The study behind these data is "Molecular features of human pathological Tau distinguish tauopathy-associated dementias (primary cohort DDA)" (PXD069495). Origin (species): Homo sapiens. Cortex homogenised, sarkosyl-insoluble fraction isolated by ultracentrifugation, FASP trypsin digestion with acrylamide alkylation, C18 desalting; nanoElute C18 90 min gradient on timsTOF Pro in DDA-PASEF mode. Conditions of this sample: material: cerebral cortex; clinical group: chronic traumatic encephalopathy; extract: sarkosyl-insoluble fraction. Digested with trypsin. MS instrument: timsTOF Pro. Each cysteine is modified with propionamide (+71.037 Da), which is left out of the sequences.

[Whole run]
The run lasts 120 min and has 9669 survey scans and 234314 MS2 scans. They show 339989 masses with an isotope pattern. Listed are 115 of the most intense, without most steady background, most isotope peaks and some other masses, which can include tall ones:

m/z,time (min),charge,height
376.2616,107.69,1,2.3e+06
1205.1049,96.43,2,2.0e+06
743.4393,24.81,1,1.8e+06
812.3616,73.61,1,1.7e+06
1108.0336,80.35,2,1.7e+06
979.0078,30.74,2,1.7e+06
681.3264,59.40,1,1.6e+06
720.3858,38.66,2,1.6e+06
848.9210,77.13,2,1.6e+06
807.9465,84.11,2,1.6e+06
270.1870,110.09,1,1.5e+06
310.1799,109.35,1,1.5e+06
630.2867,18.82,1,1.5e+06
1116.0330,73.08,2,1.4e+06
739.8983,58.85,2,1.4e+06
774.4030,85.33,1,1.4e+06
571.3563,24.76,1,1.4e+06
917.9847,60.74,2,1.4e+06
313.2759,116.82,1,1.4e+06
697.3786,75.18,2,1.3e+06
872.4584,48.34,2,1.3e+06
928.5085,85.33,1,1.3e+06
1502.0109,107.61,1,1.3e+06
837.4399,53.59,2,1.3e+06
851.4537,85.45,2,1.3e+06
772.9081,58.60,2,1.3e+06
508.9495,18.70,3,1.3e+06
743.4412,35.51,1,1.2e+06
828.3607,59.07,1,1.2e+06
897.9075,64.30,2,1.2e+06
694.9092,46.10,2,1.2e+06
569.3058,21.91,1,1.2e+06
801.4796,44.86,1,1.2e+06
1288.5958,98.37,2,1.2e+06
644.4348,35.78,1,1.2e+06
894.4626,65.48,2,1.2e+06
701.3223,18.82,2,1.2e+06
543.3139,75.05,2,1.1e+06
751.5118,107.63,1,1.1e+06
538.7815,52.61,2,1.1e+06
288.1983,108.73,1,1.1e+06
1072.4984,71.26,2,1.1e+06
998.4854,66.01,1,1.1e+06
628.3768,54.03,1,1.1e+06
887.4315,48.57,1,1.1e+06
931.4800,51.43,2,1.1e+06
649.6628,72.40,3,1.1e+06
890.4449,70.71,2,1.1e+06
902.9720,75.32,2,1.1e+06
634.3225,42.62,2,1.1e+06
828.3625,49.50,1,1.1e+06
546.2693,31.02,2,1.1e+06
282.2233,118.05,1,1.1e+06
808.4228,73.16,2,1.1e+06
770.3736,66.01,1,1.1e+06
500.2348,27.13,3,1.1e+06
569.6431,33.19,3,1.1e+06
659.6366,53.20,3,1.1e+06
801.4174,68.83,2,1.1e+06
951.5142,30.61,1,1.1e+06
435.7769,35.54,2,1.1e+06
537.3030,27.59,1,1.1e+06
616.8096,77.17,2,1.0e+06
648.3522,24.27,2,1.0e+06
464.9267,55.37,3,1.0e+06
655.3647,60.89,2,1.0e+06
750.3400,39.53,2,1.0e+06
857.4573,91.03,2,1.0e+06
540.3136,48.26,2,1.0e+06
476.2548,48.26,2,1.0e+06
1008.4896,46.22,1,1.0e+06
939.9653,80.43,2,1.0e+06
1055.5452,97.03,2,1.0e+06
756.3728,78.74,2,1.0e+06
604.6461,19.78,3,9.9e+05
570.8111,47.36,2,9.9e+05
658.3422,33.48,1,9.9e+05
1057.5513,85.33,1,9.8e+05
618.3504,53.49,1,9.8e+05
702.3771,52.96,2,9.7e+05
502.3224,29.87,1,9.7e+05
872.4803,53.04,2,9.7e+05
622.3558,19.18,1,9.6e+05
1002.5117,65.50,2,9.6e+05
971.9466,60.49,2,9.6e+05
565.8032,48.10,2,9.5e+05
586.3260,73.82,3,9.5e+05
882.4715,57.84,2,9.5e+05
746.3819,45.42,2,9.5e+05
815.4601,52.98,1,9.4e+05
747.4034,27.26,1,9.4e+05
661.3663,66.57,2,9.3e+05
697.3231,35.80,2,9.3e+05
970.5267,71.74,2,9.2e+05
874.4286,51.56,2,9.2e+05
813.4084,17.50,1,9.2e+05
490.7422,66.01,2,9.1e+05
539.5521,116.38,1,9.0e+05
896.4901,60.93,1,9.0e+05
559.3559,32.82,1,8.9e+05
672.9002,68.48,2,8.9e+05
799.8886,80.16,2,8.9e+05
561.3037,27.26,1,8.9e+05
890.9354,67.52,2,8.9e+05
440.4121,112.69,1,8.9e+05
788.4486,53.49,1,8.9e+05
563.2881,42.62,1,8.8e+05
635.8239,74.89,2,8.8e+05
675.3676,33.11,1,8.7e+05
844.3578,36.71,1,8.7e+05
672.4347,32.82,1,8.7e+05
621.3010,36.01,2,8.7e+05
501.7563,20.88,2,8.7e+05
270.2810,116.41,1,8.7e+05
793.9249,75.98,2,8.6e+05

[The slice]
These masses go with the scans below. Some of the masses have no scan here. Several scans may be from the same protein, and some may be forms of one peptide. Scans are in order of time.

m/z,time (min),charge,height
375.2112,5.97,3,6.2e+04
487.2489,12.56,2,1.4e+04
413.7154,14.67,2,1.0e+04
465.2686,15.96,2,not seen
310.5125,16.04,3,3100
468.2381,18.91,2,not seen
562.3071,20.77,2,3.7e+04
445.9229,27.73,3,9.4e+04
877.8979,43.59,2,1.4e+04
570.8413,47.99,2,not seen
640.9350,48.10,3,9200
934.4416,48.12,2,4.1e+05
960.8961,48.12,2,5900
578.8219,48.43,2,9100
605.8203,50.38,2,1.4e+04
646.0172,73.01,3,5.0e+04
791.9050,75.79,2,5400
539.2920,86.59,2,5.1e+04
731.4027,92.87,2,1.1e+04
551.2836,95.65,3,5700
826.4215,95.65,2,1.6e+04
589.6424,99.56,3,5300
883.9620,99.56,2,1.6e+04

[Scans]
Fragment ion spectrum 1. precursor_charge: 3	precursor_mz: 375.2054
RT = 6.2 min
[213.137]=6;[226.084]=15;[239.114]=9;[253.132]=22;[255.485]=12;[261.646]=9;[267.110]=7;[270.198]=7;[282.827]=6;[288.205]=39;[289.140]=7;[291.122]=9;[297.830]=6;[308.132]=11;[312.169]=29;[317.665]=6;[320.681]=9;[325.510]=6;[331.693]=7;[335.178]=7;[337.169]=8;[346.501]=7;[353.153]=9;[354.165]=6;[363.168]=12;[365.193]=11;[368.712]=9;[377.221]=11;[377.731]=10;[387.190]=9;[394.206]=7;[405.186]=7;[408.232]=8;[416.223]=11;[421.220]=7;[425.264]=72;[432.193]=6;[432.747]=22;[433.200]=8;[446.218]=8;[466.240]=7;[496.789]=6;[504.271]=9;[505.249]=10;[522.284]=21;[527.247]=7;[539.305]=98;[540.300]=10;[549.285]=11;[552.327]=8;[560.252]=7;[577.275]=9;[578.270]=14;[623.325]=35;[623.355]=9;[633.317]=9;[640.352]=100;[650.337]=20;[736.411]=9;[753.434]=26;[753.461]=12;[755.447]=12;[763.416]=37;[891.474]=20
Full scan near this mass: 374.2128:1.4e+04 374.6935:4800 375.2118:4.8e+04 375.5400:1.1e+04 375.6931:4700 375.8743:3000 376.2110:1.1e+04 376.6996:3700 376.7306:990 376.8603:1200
Top hit: NQQLTNHIR [99%]
From: Dynamin-1 (DNM1, Q05193) (or a close relative)
Explained peaks:
288.21  y(2)
425.26  y(3)
213.14  y(3)++
539.31  y(4)
640.35  y(5)
320.68  y(5)++
753.43  y(6)
377.22  y(6)++
408.23  y(3)-NH3
522.28  y(4)-NH3
261.65  y(4)-NH3++
623.33  y(5)-NH3
312.17  y(5)-NH3++
736.41  y(6)-NH3
368.71  y(6)-NH3++
226.08  b(2)-NH3
353.15  b(3)-H2O
466.24  b(4)-H2O
365.19  internal NHI

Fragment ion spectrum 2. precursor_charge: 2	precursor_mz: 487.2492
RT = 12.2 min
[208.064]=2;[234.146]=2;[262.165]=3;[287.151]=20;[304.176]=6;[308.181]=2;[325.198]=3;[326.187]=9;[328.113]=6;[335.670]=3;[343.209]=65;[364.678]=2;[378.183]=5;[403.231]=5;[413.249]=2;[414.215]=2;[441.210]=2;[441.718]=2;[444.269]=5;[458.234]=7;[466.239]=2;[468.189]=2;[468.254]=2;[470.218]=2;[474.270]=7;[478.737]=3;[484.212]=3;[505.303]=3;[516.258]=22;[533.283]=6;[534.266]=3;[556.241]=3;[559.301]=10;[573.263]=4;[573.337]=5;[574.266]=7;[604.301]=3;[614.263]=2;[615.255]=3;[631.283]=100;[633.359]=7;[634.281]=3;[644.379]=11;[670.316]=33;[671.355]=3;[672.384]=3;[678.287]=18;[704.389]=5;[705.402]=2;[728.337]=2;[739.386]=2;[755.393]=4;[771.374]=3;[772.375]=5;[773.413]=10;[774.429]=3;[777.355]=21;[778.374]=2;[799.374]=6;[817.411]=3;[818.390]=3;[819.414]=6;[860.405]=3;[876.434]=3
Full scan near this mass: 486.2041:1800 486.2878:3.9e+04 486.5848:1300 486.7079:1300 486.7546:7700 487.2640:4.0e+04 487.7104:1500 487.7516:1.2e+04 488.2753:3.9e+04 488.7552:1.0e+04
Top hit: FRPDDPAR [99%]
From: Dynamin-1 (DNM1, Q05193)
Explained peaks:
343.21  y(3)
458.23  y(4)
573.26  y(5)
670.32  y(6)
304.18  b(2)
516.26  b(4)
631.28  b(5)
728.34  b(6)
799.37  b(7)
325.20  y(3)-H2O
441.21  y(4)-NH3
556.24  y(5)-NH3
287.15  b(2)-NH3
614.26  b(5)-NH3
771.37  a(7)
478.74  p-NH3++
328.11  internal PDD
484.21  internal RPDD

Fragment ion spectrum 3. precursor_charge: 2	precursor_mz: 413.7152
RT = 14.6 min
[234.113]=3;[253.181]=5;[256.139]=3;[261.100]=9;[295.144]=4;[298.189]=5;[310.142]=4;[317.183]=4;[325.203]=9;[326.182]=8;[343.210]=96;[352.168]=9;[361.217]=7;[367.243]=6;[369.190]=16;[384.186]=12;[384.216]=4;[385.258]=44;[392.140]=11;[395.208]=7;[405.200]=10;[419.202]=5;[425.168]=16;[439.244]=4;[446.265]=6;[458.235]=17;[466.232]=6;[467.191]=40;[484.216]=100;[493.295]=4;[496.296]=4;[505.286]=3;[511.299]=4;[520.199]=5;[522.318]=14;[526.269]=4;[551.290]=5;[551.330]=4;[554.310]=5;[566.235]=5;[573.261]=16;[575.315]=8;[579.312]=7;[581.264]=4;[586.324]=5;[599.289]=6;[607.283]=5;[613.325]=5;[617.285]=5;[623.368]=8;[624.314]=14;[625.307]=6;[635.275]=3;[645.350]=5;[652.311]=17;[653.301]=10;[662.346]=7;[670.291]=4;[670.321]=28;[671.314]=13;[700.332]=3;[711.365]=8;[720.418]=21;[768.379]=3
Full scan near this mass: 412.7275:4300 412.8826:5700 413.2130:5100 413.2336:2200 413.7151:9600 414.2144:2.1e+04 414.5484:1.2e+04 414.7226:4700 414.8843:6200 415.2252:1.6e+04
Relative to scan 2, the neutral mass is about 147.07 Da lighter. Shared peaks include scan 2's y(3), y(4), y(5) and y(6). Shifted by that mass: scan 2's b(4) to 369.19 (b(3) here), b(5) to 484.22 (b(4) here), b(6) to 581.26 (b(5) here), b(7) to 652.31 (b(6) here).
Top hit: RPDDPAR [99%]
From: Dynamin-1 (DNM1, Q05193)
Explained peaks:
343.21  y(3)
458.24  y(4)
573.26  y(5)
670.32  y(6)
369.19  b(3)
484.22  b(4)
581.26  b(5)
652.31  b(6)
326.18  y(3)-NH3
653.30  y(6)-NH3
352.17  b(3)-NH3
467.19  b(4)-NH3
635.28  b(6)-NH3
624.31  a(6)
405.20  p-NH3++
425.17  internal PDDP

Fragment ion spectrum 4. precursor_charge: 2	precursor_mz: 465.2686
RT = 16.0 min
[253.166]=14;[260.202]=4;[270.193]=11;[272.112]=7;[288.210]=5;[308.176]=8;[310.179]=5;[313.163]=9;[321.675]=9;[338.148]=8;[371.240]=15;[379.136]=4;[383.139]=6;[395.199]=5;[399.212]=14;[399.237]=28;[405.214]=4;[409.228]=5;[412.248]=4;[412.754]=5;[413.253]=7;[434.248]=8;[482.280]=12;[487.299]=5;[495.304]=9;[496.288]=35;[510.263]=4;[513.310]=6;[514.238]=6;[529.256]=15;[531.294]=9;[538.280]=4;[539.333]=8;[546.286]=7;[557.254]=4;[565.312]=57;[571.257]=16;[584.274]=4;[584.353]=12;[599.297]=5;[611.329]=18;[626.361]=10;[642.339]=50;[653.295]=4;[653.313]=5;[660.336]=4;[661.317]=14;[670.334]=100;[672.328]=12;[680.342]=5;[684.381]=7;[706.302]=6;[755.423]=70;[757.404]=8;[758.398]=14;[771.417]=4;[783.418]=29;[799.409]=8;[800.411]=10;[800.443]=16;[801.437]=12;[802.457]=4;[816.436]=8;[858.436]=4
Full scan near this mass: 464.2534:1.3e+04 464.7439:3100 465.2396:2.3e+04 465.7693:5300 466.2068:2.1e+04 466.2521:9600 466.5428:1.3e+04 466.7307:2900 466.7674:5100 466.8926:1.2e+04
Top hit: IREPCLK [99%]
From: Dynamin-1 (DNM1, Q05193)
Explained peaks:
434.25  y(3)
531.29  y(4)
660.34  y(5)
816.44  y(6)
270.19  b(2)
399.24  b(3)
496.29  b(4)
670.33  b(5)
783.42  b(6)
642.34  y(5)-H2O
799.41  y(6)-NH3
253.17  b(2)-NH3
653.31  b(5)-NH3
371.24  a(3)
755.42  a(6)
557.25  internal REPC

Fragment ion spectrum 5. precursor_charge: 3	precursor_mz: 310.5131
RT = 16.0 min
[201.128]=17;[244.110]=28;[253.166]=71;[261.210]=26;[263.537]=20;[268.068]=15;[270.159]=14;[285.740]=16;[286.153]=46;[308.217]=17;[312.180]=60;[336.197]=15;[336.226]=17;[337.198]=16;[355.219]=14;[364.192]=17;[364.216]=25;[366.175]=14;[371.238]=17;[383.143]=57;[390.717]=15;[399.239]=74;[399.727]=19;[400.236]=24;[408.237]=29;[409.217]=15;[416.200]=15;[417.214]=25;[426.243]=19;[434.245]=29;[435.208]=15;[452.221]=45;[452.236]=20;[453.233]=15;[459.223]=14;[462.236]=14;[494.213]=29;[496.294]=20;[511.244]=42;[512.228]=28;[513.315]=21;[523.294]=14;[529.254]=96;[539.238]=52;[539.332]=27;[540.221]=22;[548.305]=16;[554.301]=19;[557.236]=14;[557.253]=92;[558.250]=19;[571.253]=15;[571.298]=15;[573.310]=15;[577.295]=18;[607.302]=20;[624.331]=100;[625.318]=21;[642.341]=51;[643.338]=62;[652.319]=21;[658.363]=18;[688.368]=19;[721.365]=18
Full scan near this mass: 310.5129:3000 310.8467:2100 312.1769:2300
Top hit: IREPCLK [45%]
From: Dynamin-1 (DNM1, Q05193), if the peptide is right
Explained peaks:
434.25  y(3)
399.24  b(3)
496.29  b(4)
417.21  y(3)-NH3
253.17  b(2)-NH3
652.32  b(5)-H2O
371.24  a(3)

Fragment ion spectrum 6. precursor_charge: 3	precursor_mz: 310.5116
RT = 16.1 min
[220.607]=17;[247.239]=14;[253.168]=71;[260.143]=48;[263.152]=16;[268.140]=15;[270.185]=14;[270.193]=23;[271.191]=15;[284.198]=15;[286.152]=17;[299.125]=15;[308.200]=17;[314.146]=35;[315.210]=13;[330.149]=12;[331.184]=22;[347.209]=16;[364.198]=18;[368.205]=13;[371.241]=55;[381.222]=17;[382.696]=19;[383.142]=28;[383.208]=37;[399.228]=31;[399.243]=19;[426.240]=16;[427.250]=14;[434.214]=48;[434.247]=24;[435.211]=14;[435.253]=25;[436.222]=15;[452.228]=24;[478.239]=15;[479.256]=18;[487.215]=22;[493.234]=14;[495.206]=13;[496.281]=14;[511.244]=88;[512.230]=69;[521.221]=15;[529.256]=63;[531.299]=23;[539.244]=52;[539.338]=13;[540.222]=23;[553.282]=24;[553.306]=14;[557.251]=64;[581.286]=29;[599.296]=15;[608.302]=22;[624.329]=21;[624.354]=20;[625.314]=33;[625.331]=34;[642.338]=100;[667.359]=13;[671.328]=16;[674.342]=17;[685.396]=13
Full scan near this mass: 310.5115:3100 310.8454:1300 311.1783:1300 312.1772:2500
The same neutral mass as scan 4, at another charge and at about the same time. Shared peaks include scan 4's b(2), b(3), b(4), y(3) and y(4).
Top hit: IREPCLK [60%]
From: Dynamin-1 (DNM1, Q05193), if the peptide is right
Explained peaks:
434.25  y(3)
531.30  y(4)
270.19  b(2)
399.23  b(3)
496.28  b(4)
642.34  y(5)-H2O
253.17  b(2)-NH3
381.22  b(3)-H2O
479.26  b(4)-NH3
383.21  b(6)-H2O++
371.24  a(3)
557.25  internal REPC

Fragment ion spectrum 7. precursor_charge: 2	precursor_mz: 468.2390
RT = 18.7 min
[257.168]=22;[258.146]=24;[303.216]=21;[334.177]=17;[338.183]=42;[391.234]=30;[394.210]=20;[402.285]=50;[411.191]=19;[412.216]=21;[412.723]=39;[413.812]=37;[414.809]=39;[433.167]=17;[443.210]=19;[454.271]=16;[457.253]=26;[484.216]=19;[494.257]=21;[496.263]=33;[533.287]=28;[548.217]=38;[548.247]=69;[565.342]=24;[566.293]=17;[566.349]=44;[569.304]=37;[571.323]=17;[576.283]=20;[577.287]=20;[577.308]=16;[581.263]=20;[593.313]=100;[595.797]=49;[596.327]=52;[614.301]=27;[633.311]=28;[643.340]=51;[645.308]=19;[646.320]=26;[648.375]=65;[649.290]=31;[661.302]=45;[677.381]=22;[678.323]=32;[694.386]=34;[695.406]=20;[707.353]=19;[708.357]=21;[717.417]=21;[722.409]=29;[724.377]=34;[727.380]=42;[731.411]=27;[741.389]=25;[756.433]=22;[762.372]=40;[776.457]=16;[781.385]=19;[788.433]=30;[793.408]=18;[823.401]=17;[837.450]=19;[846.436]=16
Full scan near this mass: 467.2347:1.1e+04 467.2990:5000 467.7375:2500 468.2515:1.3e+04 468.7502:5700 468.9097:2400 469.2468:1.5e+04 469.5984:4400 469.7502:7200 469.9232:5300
Top hit: M[Oxidation]GT[Dehydrated]PYLQK [40%]
From: Dynamin-1 (DNM1, Q05193), if the peptide is right
Explained peaks:
648.38  y(5)
731.41  y(6)
788.43  y(7)
548.22  b(5)
661.30  b(6)
258.15  y(2)-NH3
633.31  a(6)

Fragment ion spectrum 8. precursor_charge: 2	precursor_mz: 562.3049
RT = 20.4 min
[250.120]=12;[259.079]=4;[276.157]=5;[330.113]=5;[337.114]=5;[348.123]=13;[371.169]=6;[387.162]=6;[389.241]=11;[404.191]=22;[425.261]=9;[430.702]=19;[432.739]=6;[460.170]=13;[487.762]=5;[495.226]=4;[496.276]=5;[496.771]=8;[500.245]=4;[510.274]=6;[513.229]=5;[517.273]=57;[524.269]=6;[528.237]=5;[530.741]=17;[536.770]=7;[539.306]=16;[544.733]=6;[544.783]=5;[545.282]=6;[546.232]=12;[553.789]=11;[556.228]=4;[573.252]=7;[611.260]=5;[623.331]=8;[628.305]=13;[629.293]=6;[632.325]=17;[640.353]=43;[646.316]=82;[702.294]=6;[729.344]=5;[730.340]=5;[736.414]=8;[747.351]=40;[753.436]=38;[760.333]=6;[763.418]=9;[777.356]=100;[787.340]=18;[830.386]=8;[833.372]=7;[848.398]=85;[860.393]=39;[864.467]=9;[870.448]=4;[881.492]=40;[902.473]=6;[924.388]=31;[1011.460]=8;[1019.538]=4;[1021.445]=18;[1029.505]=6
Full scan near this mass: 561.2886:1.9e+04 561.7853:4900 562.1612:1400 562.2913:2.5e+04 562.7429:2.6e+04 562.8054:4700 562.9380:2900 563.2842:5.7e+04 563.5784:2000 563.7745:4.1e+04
Same neutral mass as scan 1, at another charge, but 14 min later. The peaks in common include that scan's y(3), y(4), y(5) and y(6).
Top hit: NQQLTNHIR [99%]
From: Dynamin-1 (DNM1, Q05193) (or a close relative)
Explained peaks:
425.26  y(3)
539.31  y(4)
640.35  y(5)
753.44  y(6)
881.49  y(7)
371.17  b(3)
623.33  y(5)-NH3
736.41  y(6)-NH3
864.47  y(7)-NH3
432.74  y(7)-NH3++
496.28  y(8)-H2O++
496.77  y(8)-NH3++
553.79  p-NH3++

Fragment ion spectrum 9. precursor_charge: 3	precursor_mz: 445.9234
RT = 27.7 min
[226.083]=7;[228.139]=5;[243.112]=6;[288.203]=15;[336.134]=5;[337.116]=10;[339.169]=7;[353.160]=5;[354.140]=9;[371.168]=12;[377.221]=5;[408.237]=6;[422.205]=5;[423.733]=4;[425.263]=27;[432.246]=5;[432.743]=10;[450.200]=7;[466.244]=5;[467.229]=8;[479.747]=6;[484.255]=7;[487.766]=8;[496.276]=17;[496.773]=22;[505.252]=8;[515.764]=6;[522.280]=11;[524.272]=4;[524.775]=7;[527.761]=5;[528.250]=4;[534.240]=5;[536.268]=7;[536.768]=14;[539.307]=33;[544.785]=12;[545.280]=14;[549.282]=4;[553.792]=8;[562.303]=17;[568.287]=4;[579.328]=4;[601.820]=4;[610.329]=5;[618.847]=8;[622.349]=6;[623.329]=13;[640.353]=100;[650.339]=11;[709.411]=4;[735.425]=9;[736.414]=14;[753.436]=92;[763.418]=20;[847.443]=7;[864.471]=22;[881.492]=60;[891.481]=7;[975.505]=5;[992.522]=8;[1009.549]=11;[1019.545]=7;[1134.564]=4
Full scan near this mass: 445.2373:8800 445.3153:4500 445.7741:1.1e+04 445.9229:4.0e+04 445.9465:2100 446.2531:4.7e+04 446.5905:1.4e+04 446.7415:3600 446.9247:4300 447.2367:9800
Against scan 8, the neutral mass is about 212.15 Da heavier. Shared peaks include scan 8's y(3), y(4), y(5), y(6) and y(7).
Top hit: VLNQQLTNHIR [99%]
From: Dynamin-1 (DNM1, Q05193) (or a close relative)
Explained peaks:
288.20  y(2)
425.26  y(3)
539.31  y(4)
640.35  y(5)
753.44  y(6)
377.22  y(6)++
881.49  y(7)
1009.55  y(8)
562.30  y(9)++
618.85  y(10)++
524.78  b(9)++
408.24  y(3)-NH3
522.28  y(4)-NH3
622.35  y(5)-H2O
623.33  y(5)-NH3
735.43  y(6)-H2O
736.41  y(6)-NH3
864.47  y(7)-NH3
432.25  y(7)-H2O++
432.74  y(7)-NH3++
992.52  y(8)-NH3
496.28  y(8)-H2O++
496.77  y(8)-NH3++
553.79  y(9)-NH3++
610.33  y(10)-NH3++
353.16  internal TNH
371.17  internal NQQ
466.24  internal LTNH
484.26  internal LNQQ

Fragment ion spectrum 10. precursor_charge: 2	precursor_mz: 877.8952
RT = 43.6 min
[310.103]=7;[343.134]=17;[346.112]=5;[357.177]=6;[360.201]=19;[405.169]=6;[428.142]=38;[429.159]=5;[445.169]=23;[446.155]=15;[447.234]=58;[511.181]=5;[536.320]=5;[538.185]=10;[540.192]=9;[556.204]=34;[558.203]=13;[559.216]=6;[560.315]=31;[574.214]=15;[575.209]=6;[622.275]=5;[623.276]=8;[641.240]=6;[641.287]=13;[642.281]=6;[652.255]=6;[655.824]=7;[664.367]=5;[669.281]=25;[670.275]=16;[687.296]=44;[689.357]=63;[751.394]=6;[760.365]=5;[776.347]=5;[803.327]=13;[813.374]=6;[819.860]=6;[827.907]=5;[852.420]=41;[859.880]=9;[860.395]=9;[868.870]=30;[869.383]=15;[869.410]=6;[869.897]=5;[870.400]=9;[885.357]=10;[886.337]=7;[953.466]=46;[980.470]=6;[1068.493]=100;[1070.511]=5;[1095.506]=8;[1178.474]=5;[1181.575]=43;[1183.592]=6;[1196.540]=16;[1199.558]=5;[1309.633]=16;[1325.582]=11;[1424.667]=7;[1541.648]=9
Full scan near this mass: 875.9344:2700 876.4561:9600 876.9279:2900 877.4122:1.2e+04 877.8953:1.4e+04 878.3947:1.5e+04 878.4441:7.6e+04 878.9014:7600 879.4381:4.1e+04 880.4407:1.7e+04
Top hit: EGSGDQIDTYELSGGAR [99%]
From: Dynamin-1 (DNM1, Q05193)
Explained peaks:
360.20  y(4)
447.23  y(5)
560.32  y(6)
689.36  y(7)
852.42  y(8)
953.47  y(9)
1068.49  y(10)
1181.58  y(11)
1309.63  y(12)
1424.67  y(13)
813.37  y(16)++
446.16  b(5)
574.21  b(6)
687.30  b(7)
776.35  y(15)-NH3++
428.14  b(5)-H2O
556.20  b(6)-H2O
669.28  b(7)-H2O
670.28  b(7)-NH3
885.36  b(9)-H2O
886.34  b(9)-NH3
869.38  p-NH3++
357.18  internal DQI

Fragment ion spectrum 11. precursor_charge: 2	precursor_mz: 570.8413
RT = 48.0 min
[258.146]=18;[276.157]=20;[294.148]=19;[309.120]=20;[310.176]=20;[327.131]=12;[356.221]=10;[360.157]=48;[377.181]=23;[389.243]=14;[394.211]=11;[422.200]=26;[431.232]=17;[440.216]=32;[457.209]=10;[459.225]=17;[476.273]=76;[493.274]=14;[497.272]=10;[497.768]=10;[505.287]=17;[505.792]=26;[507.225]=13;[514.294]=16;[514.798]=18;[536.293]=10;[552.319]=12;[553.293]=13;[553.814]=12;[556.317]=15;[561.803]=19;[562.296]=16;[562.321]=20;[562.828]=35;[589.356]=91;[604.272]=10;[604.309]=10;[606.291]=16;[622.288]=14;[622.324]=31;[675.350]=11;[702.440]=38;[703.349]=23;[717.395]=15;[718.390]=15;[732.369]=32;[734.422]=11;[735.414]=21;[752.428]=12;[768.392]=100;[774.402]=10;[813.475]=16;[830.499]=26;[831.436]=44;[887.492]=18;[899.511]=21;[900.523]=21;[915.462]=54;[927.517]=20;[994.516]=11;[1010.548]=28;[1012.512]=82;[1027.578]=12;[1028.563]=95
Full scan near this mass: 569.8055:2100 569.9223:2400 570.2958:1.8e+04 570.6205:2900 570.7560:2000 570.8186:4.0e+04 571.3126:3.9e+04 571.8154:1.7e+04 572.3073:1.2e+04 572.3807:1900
Top hit: LQS[Dehydrated]QLLSLEK [45%] / LQS[Dehydrated]QLLSIEK [45%]
The sequence fits with Ile and with Leu.
From: Dynamin-1 (DNM1, Q05193) (or a close relative)
Explained peaks for the first candidate:
276.16  y(2)
389.24  y(3)
476.27  y(4)
589.36  y(5)
702.44  y(6)
830.50  y(7)
899.51  y(8)
1027.58  y(9)
514.29  y(9)++
552.32  b(5)
752.43  b(7)
258.15  y(2)-H2O
813.48  y(7)-NH3
1010.55  y(9)-NH3
505.29  y(9)-H2O++
294.15  b(3)-NH3
422.20  b(4)-NH3
734.42  b(7)-H2O
562.32  p-NH3++
514.80  y(9)++ 13C

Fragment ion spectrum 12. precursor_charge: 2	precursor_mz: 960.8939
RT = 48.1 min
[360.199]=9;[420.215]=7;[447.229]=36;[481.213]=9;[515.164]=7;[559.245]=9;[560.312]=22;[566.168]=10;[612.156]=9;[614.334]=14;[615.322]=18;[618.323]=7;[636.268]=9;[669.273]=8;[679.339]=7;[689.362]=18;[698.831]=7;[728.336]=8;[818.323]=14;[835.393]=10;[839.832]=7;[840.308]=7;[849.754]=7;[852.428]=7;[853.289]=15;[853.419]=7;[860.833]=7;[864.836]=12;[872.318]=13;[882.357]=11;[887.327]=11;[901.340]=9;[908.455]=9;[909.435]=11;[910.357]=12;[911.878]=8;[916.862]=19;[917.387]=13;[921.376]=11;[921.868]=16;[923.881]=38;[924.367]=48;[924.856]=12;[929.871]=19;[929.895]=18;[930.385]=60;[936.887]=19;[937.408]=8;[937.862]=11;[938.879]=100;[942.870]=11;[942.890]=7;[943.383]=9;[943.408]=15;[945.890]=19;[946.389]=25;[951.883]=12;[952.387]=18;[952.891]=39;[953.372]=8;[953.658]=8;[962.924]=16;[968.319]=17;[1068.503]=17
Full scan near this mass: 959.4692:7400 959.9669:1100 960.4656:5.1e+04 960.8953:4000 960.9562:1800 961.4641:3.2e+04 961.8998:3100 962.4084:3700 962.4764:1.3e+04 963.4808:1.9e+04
Top hit: IEGSGDQIDTYELSGGAR + an iron(III) ion in place of three protons (+52.911 Da) (site open) [40%]
From: Dynamin-1 (DNM1, Q05193), if the peptide is right
Explained peaks:
360.20  y(4)
447.23  y(5)
560.31  y(6)
689.36  y(7)
852.43  y(8)
1068.50  y(10)
612.16  b(6)
853.29  b(8)
968.32  b(9)
835.39  y(8)-NH3
951.88  p-H2O++
952.39  p-NH3++
952.89  p-NH3++ 13C

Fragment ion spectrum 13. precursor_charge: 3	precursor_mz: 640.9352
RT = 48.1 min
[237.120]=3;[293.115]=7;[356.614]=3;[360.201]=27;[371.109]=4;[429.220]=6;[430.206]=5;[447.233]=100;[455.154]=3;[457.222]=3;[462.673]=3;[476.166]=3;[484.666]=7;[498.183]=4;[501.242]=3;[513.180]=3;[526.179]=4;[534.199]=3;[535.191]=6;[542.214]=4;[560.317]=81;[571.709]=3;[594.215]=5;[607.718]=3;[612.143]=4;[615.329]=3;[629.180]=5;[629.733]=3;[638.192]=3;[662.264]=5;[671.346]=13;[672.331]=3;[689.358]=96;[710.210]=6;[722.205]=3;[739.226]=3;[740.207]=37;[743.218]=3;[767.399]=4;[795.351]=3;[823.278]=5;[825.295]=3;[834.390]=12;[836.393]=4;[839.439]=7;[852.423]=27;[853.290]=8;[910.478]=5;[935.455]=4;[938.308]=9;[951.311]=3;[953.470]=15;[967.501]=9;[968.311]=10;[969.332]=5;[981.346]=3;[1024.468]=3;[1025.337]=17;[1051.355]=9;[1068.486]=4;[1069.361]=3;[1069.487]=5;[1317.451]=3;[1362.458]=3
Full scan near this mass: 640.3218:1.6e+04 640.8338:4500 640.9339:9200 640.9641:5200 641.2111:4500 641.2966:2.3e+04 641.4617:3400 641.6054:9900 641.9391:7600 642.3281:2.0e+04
Compared with scan 10, this peptide measures about 166.01 Da heavier. The peaks in common include that scan's y(4), y(5), y(6), y(7), y(8), y(9) and y(10). Moved by the same mass: scan 10's b(6) to 740.21 (b(7) here), b(7) to 853.29 (b(8) here).
Top hit: IEGSGDQIDTYELSGGAR and an iron(III) ion in place of three protons (+52.911 Da), position not fixed by the fragments [90%]
From: Dynamin-1 (DNM1, Q05193)
Explained peaks:
360.20  y(4)
447.23  y(5)
560.32  y(6)
689.36  y(7)
852.42  y(8)
953.47  y(9)
1068.49  y(10)
612.14  b(6)
740.21  b(7)
853.29  b(8)
968.31  b(9)
1069.36  b(10)
429.22  y(5)-H2O
430.21  y(5)-NH3
671.35  y(7)-H2O
672.33  y(7)-NH3
935.46  y(9)-H2O
722.21  b(7)-H2O
1051.36  b(10)-H2O
825.30  a(8)
293.12  internal YE

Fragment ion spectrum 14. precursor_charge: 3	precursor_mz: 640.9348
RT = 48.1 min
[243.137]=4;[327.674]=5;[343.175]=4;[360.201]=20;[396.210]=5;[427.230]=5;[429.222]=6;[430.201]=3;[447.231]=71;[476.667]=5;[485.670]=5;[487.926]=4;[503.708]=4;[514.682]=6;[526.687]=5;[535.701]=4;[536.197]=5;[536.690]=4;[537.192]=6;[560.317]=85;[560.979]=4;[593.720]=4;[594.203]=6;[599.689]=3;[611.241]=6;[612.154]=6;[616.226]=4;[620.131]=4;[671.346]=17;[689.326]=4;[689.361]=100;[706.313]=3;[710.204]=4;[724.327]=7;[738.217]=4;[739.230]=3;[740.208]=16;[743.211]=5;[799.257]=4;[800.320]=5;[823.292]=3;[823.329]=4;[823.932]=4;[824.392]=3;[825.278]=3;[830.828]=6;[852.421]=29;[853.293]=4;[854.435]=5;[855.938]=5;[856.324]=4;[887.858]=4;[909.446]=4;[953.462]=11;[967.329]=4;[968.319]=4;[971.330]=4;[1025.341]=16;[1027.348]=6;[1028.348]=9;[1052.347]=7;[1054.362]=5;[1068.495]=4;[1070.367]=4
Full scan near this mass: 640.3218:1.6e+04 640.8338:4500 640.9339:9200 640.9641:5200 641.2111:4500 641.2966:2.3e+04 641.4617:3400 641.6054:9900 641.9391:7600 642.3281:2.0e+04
Same precursor as scan 13 and at about the same time. A modification may sit on another residue here, which would move the fragments between the two sites. The peaks in common include scan 13's b(9), y(4), y(5), y(6), y(7), y(8), y(9) and y(10).
Top hit: IEGSGDQIDTYELSGGAR, carrying an iron(III) ion in place of three protons (+52.911 Da) at an undetermined site [90%]
From: Dynamin-1 (DNM1, Q05193)
Explained peaks:
360.20  y(4)
447.23  y(5)
560.32  y(6)
689.36  y(7)
852.42  y(8)
953.46  y(9)
1068.50  y(10)
243.14  b(2)
612.15  b(6)
740.21  b(7)
853.29  b(8)
968.32  b(9)
343.18  y(4)-NH3
429.22  y(5)-H2O
430.20  y(5)-NH3
671.35  y(7)-H2O
830.83  y(16)-H2O++
1052.35  b(10)-NH3

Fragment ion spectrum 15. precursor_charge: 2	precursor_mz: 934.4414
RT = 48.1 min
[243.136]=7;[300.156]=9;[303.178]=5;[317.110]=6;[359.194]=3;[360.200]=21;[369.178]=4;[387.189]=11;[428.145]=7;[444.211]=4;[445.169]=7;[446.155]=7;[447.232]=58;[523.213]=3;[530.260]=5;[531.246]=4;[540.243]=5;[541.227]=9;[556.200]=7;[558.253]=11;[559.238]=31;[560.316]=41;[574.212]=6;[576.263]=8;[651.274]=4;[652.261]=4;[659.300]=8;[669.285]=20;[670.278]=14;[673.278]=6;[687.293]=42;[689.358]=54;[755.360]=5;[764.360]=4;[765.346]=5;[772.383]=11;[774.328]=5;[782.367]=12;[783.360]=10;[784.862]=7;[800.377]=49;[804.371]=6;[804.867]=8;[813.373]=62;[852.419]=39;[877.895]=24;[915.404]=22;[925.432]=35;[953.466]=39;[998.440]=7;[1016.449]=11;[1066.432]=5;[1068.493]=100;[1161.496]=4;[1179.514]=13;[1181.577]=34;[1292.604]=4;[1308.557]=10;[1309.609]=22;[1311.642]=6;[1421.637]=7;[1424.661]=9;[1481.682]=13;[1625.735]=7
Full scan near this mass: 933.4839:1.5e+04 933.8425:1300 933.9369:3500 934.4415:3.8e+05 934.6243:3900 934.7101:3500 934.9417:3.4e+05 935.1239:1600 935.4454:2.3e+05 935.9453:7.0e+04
Relative to scan 14, the neutral mass is about 52.91 Da lighter. Recurring here: that scan's b(2), y(4), y(5), y(6), y(7), y(8), y(9) and y(10). Moved by the same mass: scan 14's b(6) to 559.24, b(7) to 687.29, b(8) to 800.38, b(9) to 915.40.
Top hit: IEGSGDQIDTYELSGGAR [99%]
From: Dynamin-1 (DNM1, Q05193)
Explained peaks:
303.18  y(3)
360.20  y(4)
447.23  y(5)
560.32  y(6)
689.36  y(7)
852.42  y(8)
953.47  y(9)
1068.49  y(10)
1181.58  y(11)
1424.66  y(13)
1481.68  y(14)
784.86  y(15)++
1625.74  y(16)
813.37  y(16)++
877.90  y(17)++
243.14  b(2)
300.16  b(3)
387.19  b(4)
444.21  b(5)
559.24  b(6)
687.29  b(7)
800.38  b(8)
915.40  b(9)
1016.45  b(10)
1179.51  b(11)
1308.56  b(12)
1421.64  b(13)
1292.60  y(12)-NH3
804.37  y(16)-H2O++
804.87  y(16)-NH3++
369.18  b(4)-H2O
541.23  b(6)-H2O
669.29  b(7)-H2O
782.37  b(8)-H2O
998.44  b(10)-H2O
1161.50  b(11)-H2O
359.19  a(4)
659.30  a(7)
772.38  a(8)
925.43  p-H2O++
317.11  internal GSGD

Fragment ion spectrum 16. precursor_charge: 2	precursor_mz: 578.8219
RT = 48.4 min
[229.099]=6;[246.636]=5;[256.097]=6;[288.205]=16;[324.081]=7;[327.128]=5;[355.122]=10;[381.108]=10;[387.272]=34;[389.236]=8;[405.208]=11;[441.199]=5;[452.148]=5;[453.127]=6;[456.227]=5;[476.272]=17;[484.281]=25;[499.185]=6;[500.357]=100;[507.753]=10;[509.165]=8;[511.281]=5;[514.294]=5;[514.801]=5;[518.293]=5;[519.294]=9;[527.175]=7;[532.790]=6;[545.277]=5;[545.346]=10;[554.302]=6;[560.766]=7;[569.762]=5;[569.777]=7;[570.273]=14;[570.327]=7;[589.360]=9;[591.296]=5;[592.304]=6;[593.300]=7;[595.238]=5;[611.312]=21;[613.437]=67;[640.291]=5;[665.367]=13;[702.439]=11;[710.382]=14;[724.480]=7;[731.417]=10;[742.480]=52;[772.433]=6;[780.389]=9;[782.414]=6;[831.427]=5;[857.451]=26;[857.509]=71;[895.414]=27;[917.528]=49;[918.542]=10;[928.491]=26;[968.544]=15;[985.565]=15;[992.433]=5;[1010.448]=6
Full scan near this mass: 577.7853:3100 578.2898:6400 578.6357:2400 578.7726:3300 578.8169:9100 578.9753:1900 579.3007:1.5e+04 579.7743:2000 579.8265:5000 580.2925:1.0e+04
Top hit: GNQDEILVIR [99%]
From: Dynamin-1 (DNM1, Q05193)
Explained peaks:
288.21  y(2)
387.27  y(3)
500.36  y(4)
613.44  y(5)
742.48  y(6)
857.51  y(7)
985.57  y(8)
724.48  y(6)-H2O
968.54  y(8)-NH3
484.28  y(8)-H2O++
527.18  b(5)-NH3

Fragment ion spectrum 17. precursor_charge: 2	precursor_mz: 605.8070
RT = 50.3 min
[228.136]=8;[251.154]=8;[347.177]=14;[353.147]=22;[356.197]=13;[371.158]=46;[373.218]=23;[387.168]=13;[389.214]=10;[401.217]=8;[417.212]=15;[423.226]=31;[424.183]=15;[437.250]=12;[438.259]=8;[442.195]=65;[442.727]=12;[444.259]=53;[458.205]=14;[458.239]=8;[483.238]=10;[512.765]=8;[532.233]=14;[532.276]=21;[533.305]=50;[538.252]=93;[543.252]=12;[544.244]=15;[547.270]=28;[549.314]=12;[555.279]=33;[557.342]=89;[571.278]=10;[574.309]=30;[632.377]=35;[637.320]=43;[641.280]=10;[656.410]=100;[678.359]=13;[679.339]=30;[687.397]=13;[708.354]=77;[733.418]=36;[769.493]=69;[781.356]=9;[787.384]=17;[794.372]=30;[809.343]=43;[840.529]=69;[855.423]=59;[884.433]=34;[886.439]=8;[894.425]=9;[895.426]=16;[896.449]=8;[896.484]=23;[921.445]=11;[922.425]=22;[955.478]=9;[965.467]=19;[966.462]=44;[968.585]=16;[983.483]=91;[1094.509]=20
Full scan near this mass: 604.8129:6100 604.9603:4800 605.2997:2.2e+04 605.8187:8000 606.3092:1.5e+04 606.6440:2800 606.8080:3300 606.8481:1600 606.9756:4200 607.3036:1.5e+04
Top hit: VQQFAVDFEK [99%]
From: Dynamin-1 (DNM1, Q05193) (or a close relative)
Explained peaks:
423.23  y(3)
538.25  y(4)
637.32  y(5)
708.35  y(6)
855.42  y(7)
983.48  y(8)
228.14  b(2)
356.20  b(3)
574.31  b(5)
965.47  y(8)-H2O
966.46  y(8)-NH3
483.24  y(8)-H2O++
1094.51  y(9)-NH3
547.27  y(9)-H2O++

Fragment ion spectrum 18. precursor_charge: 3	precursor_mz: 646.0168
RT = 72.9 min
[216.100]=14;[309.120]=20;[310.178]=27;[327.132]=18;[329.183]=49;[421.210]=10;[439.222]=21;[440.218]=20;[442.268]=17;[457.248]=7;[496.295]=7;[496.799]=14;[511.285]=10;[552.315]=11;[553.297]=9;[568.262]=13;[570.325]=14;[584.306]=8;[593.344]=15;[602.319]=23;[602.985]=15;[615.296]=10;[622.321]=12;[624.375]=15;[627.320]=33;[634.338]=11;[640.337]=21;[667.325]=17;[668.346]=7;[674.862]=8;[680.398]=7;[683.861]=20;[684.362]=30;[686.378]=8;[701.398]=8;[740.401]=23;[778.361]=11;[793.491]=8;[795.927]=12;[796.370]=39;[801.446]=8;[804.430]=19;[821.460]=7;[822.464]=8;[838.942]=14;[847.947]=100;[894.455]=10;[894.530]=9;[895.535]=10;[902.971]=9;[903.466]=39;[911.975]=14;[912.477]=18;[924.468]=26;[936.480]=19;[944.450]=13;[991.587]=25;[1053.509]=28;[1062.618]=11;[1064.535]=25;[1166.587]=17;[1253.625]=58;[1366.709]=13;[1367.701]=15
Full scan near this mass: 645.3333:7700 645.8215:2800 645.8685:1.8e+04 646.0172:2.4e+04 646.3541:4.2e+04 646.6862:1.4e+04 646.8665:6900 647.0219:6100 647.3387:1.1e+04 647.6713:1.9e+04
Top hit: LQSQLLSLEKEVEEYK [50%] / LQSQLLSIEKEVEEYK [50%]
The sequence fits with Ile and with Leu.
From: Dynamin-1 (DNM1, Q05193) (or a close relative)
Explained peaks for the first candidate:
310.18  y(2)
439.22  y(3)
568.26  y(4)
667.33  y(5)
796.37  y(6)
924.47  y(7)
1053.51  y(8)
1166.59  y(9)
1253.63  y(10)
627.32  y(10)++
1366.71  y(11)
683.86  y(11)++
740.40  y(12)++
804.43  y(13)++
847.95  y(14)++
911.98  y(15)++
329.18  b(3)
570.33  b(5)
421.21  y(3)-H2O
778.36  y(6)-H2O
838.94  y(14)-H2O++
902.97  y(15)-H2O++
903.47  y(15)-NH3++
440.22  b(4)-NH3
552.32  b(5)-H2O
553.30  b(5)-NH3
640.34  p-NH3+++
216.10  internal QS
442.27  internal SQLL
684.36  y(11)++ 13C
912.48  y(15)++ 13C
1367.70  y(11) 13C
Apparently also in the isolation window: DIAPTLTLYVGK (2+, m/z 645.87): y(6) 680.40, y(8) 894.53, y(9) 991.59, y(10) 1062.62

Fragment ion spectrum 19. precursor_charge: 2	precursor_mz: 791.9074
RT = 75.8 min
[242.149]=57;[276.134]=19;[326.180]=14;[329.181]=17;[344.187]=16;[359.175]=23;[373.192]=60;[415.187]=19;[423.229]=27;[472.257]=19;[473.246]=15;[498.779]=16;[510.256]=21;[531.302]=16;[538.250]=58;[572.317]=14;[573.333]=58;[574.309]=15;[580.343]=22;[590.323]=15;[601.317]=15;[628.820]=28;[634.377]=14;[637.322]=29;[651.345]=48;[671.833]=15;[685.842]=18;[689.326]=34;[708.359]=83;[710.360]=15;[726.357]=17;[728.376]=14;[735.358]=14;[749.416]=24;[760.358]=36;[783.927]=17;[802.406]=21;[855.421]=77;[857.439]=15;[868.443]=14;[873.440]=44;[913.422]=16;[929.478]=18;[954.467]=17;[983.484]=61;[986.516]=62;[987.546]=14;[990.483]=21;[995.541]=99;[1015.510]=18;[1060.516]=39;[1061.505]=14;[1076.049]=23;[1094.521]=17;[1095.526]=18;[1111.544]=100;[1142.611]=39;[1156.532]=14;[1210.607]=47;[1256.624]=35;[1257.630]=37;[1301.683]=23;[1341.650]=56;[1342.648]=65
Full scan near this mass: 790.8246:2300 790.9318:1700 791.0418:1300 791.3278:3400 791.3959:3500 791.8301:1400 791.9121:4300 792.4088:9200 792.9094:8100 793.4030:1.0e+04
Compared with scan 17, this peptide measures about 372.20 Da heavier. The peaks in common include scan 17's y(3), y(4), y(5), y(6), y(7) and y(8).
Top hit: LQMVQQFAVDFEK [99%]
From: Dynamin-1 (DNM1, Q05193) (or a close relative)
Explained peaks:
423.23  y(3)
538.25  y(4)
637.32  y(5)
708.36  y(6)
855.42  y(7)
983.48  y(8)
1111.54  y(9)
1210.61  y(10)
1341.65  y(11)
735.36  y(12)++
242.15  b(2)
373.19  b(3)
472.26  b(4)
728.38  b(6)
1094.52  y(9)-NH3
726.36  y(12)-H2O++
710.36  b(6)-H2O
857.44  b(7)-H2O
359.18  internal QMV
1095.53  y(9)-NH3 13C
1342.65  y(11) 13C

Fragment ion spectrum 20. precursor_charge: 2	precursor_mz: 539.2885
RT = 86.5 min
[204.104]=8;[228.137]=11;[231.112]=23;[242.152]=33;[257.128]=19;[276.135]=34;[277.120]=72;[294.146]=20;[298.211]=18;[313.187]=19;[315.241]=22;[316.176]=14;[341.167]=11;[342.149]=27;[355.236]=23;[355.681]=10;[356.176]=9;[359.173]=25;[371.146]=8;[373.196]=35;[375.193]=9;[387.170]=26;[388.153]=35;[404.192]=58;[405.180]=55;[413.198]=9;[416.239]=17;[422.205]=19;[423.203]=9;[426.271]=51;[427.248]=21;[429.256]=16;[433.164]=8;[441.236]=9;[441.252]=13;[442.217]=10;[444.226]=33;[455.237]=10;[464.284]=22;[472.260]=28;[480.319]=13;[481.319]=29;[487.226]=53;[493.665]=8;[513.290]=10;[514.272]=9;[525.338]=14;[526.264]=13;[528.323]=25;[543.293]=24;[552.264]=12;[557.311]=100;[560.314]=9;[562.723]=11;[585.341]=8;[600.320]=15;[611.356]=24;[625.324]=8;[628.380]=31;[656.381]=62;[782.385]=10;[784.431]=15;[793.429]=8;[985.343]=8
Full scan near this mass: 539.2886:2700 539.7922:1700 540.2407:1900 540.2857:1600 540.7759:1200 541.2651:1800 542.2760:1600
Top hit: ALLQMVQQF [98%]
From: Dynamin-1 (DNM1, Q05193) (or a close relative)
Explained peaks:
294.15  y(2)
422.21  y(3)
298.21  b(3)
426.27  b(4)
557.31  b(5)
656.38  b(6)
784.43  b(7)
276.14  y(2)-H2O
277.12  y(2)-NH3
404.19  y(3)-H2O
405.18  y(3)-NH3
355.24  internal LLQ
359.17  internal QMV
472.26  internal LQMV

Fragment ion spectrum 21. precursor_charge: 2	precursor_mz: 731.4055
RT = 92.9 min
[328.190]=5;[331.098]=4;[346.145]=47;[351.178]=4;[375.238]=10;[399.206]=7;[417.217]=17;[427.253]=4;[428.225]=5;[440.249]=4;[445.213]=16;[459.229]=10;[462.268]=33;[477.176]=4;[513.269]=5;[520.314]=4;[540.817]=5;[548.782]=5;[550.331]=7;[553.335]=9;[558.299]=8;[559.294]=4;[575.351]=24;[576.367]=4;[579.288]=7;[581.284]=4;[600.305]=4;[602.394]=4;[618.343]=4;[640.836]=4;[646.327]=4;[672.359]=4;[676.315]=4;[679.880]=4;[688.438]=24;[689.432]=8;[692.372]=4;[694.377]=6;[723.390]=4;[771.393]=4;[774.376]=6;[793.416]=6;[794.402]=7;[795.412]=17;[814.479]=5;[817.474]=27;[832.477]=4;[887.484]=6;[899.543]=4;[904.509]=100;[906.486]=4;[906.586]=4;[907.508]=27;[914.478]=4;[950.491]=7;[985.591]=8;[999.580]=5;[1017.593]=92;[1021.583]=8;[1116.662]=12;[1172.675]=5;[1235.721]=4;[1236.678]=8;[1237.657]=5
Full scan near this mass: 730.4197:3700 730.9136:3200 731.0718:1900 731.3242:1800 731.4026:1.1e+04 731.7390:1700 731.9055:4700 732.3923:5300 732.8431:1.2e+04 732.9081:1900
Top hit: VDMVISELISTVR [99%]
From: Dynamin-1 (DNM1, Q05193)
Explained peaks:
375.24  y(3)
462.27  y(4)
575.35  y(5)
688.44  y(6)
817.47  y(7)
904.51  y(8)
1017.59  y(9)
1116.66  y(10)
346.15  b(3)
445.21  b(4)
558.30  b(5)
774.38  b(7)
887.48  y(8)-NH3
999.58  y(9)-H2O
550.33  y(10)-NH3++
417.22  a(4)
459.23  internal DMVI

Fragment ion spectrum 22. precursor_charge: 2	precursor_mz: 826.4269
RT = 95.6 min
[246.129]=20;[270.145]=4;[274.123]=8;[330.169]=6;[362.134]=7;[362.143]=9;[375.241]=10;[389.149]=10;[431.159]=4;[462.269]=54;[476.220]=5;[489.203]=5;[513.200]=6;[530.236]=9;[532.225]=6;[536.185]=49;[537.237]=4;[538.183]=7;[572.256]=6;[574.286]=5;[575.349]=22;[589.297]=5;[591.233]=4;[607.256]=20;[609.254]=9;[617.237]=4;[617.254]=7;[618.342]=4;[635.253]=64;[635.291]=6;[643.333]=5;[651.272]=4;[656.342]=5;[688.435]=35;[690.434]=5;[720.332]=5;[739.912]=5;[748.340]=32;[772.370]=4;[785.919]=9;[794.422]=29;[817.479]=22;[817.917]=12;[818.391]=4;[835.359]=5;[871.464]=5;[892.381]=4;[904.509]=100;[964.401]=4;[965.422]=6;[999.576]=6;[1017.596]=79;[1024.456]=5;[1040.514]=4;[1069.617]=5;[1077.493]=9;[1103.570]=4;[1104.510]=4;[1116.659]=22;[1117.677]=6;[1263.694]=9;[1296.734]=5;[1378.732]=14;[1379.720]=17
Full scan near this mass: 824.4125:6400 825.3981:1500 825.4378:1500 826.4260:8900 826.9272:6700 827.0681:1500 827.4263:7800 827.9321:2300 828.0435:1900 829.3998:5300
Relative to scan 21, this peptide measures about 190.04 Da heavier. The peaks in common include scan 21's y(3), y(4), y(5), y(6), y(7), y(8), y(9) and y(10). Shifted by that mass: that scan's b(3) to 536.19 (b(4) here), b(4) to 635.25 (b(5) here), b(5) to 748.34 (b(6) here), b(7) to 964.40 (b(8) here).
Top hit: CVDM[Oxidation]VISELISTVR [99%]
From: Dynamin-1 (DNM1, Q05193)
Explained peaks:
375.24  y(3)
462.27  y(4)
575.35  y(5)
688.44  y(6)
817.48  y(7)
904.51  y(8)
1017.60  y(9)
1116.66  y(10)
1263.69  y(11)
1378.73  y(12)
274.12  b(2)
389.15  b(3)
536.19  b(4)
635.25  b(5)
748.34  b(6)
835.36  b(7)
964.40  b(8)
1077.49  b(9)
999.58  y(9)-H2O
617.24  b(5)-H2O
246.13  a(2)
607.26  a(5)
794.42  p-CH4SO++
817.92  p-NH3++
330.17  internal ISE

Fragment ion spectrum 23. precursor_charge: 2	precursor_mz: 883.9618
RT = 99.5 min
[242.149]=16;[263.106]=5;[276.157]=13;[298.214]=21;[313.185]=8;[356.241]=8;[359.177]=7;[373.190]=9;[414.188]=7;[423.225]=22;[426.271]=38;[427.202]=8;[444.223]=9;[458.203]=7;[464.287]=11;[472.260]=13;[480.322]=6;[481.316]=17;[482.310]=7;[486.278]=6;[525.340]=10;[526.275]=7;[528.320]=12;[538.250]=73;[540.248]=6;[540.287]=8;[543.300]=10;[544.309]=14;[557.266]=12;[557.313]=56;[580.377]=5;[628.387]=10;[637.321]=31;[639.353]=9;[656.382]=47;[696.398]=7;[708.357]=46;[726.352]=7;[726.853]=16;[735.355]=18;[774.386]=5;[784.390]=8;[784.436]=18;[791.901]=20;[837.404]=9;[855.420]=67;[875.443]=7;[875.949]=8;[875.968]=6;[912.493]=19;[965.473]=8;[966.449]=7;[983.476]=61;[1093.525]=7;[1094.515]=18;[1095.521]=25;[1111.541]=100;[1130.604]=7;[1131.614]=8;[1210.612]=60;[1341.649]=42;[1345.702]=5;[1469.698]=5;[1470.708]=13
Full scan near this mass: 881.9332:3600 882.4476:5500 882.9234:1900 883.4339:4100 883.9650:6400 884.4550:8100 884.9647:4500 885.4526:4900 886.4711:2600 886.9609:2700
Compared with scan 19, this peptide measures about 184.11 Da heavier. The peaks in common include scan 19's y(5), y(6), y(7), y(8), y(9), y(10), y(11) and y(12)++. Shifted by that mass: that scan's b(3) to 557.31 (b(5) here), b(6) to 912.49 (b(8) here).
Top hit: ALLQMVQQFAVDFEK [99%]
From: Dynamin-1 (DNM1, Q05193) (or a close relative)
Explained peaks:
276.16  y(2)
423.23  y(3)
538.25  y(4)
637.32  y(5)
708.36  y(6)
855.42  y(7)
983.48  y(8)
1111.54  y(9)
1210.61  y(10)
1341.65  y(11)
1469.70  y(12)
735.36  y(12)++
791.90  y(13)++
298.21  b(3)
426.27  b(4)
557.31  b(5)
656.38  b(6)
784.44  b(7)
912.49  b(8)
1130.60  b(10)
837.40  y(7)-H2O
965.47  y(8)-H2O
966.45  y(8)-NH3
1093.53  y(9)-H2O
1094.52  y(9)-NH3
726.35  y(12)-H2O++
726.85  y(12)-NH3++
540.29  b(5)-NH3
639.35  b(6)-NH3
628.39  a(6)
875.44  p-NH3++
242.15  internal LQ
359.18  internal QMV
373.19  internal LQM
472.26  internal LQMV
486.28  internal LLQM
875.95  p-NH3++ 13C
1131.61  b(10) 13C

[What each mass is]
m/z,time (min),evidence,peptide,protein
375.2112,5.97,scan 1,NQQLTNHIR,DNM1 (or a close relative)
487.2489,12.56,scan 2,FRPDDPAR,DNM1
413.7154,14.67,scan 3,RPDDPAR,DNM1
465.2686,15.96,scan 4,IREPCLK,DNM1
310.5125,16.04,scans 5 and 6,IREPCLK (uncertain),"DNM1, if the peptide is right"
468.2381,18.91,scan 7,M[Oxidation]GT[Dehydrated]PYLQK (only a guess),"DNM1, if the peptide is right"
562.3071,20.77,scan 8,NQQLTNHIR,DNM1 (or a close relative)
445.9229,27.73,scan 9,VLNQQLTNHIR,DNM1 (or a close relative)
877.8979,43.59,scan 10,EGSGDQIDTYELSGGAR,DNM1
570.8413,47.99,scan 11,LQS[Dehydrated]QLLSLEK (I or L uncertain),DNM1 (or a close relative)
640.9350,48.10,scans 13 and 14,"IEGSGDQIDTYELSGGAR and an iron(III) ion in place of three protons (+52.911 Da), position not fixed by the fragments",DNM1
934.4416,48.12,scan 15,IEGSGDQIDTYELSGGAR,DNM1
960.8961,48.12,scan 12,IEGSGDQIDTYELSGGAR with an iron(III) ion in place of three protons (+52.911 Da) (unlocalised) (only a guess),"DNM1, if the peptide is right"
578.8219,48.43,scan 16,GNQDEILVIR,DNM1
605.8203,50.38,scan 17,VQQFAVDFEK,DNM1 (or a close relative)
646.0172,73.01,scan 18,LQSQLLSLEKEVEEYK (I or L uncertain),DNM1 (or a close relative)
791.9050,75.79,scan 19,LQMVQQFAVDFEK,DNM1 (or a close relative)
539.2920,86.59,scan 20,ALLQMVQQF,DNM1 (or a close relative)
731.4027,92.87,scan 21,VDMVISELISTVR,DNM1
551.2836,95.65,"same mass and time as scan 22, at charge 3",CVDM[Oxidation]VISELISTVR,DNM1
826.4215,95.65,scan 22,CVDM[Oxidation]VISELISTVR,DNM1
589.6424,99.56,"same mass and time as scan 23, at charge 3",ALLQMVQQFAVDFEK,DNM1 (or a close relative)
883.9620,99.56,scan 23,ALLQMVQQFAVDFEK,DNM1 (or a close relative)

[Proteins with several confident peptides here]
- Scans 1, 2, 3, 4, 8, 9, 10, 11, 13, 14, 15, 16, 17, 18, 19, 20, 21, 22 and 23: 16 peptides of Dynamin-1 (DNM1, Q05193). These scans cover residues 280-290, 300-315, 317-324, 328-342, 344-361, 420-440 and 513-522 of its 864 residues. 8 of the peptides could also come from a close relative. Scans 5, 6, 7 and 12 may belong here too.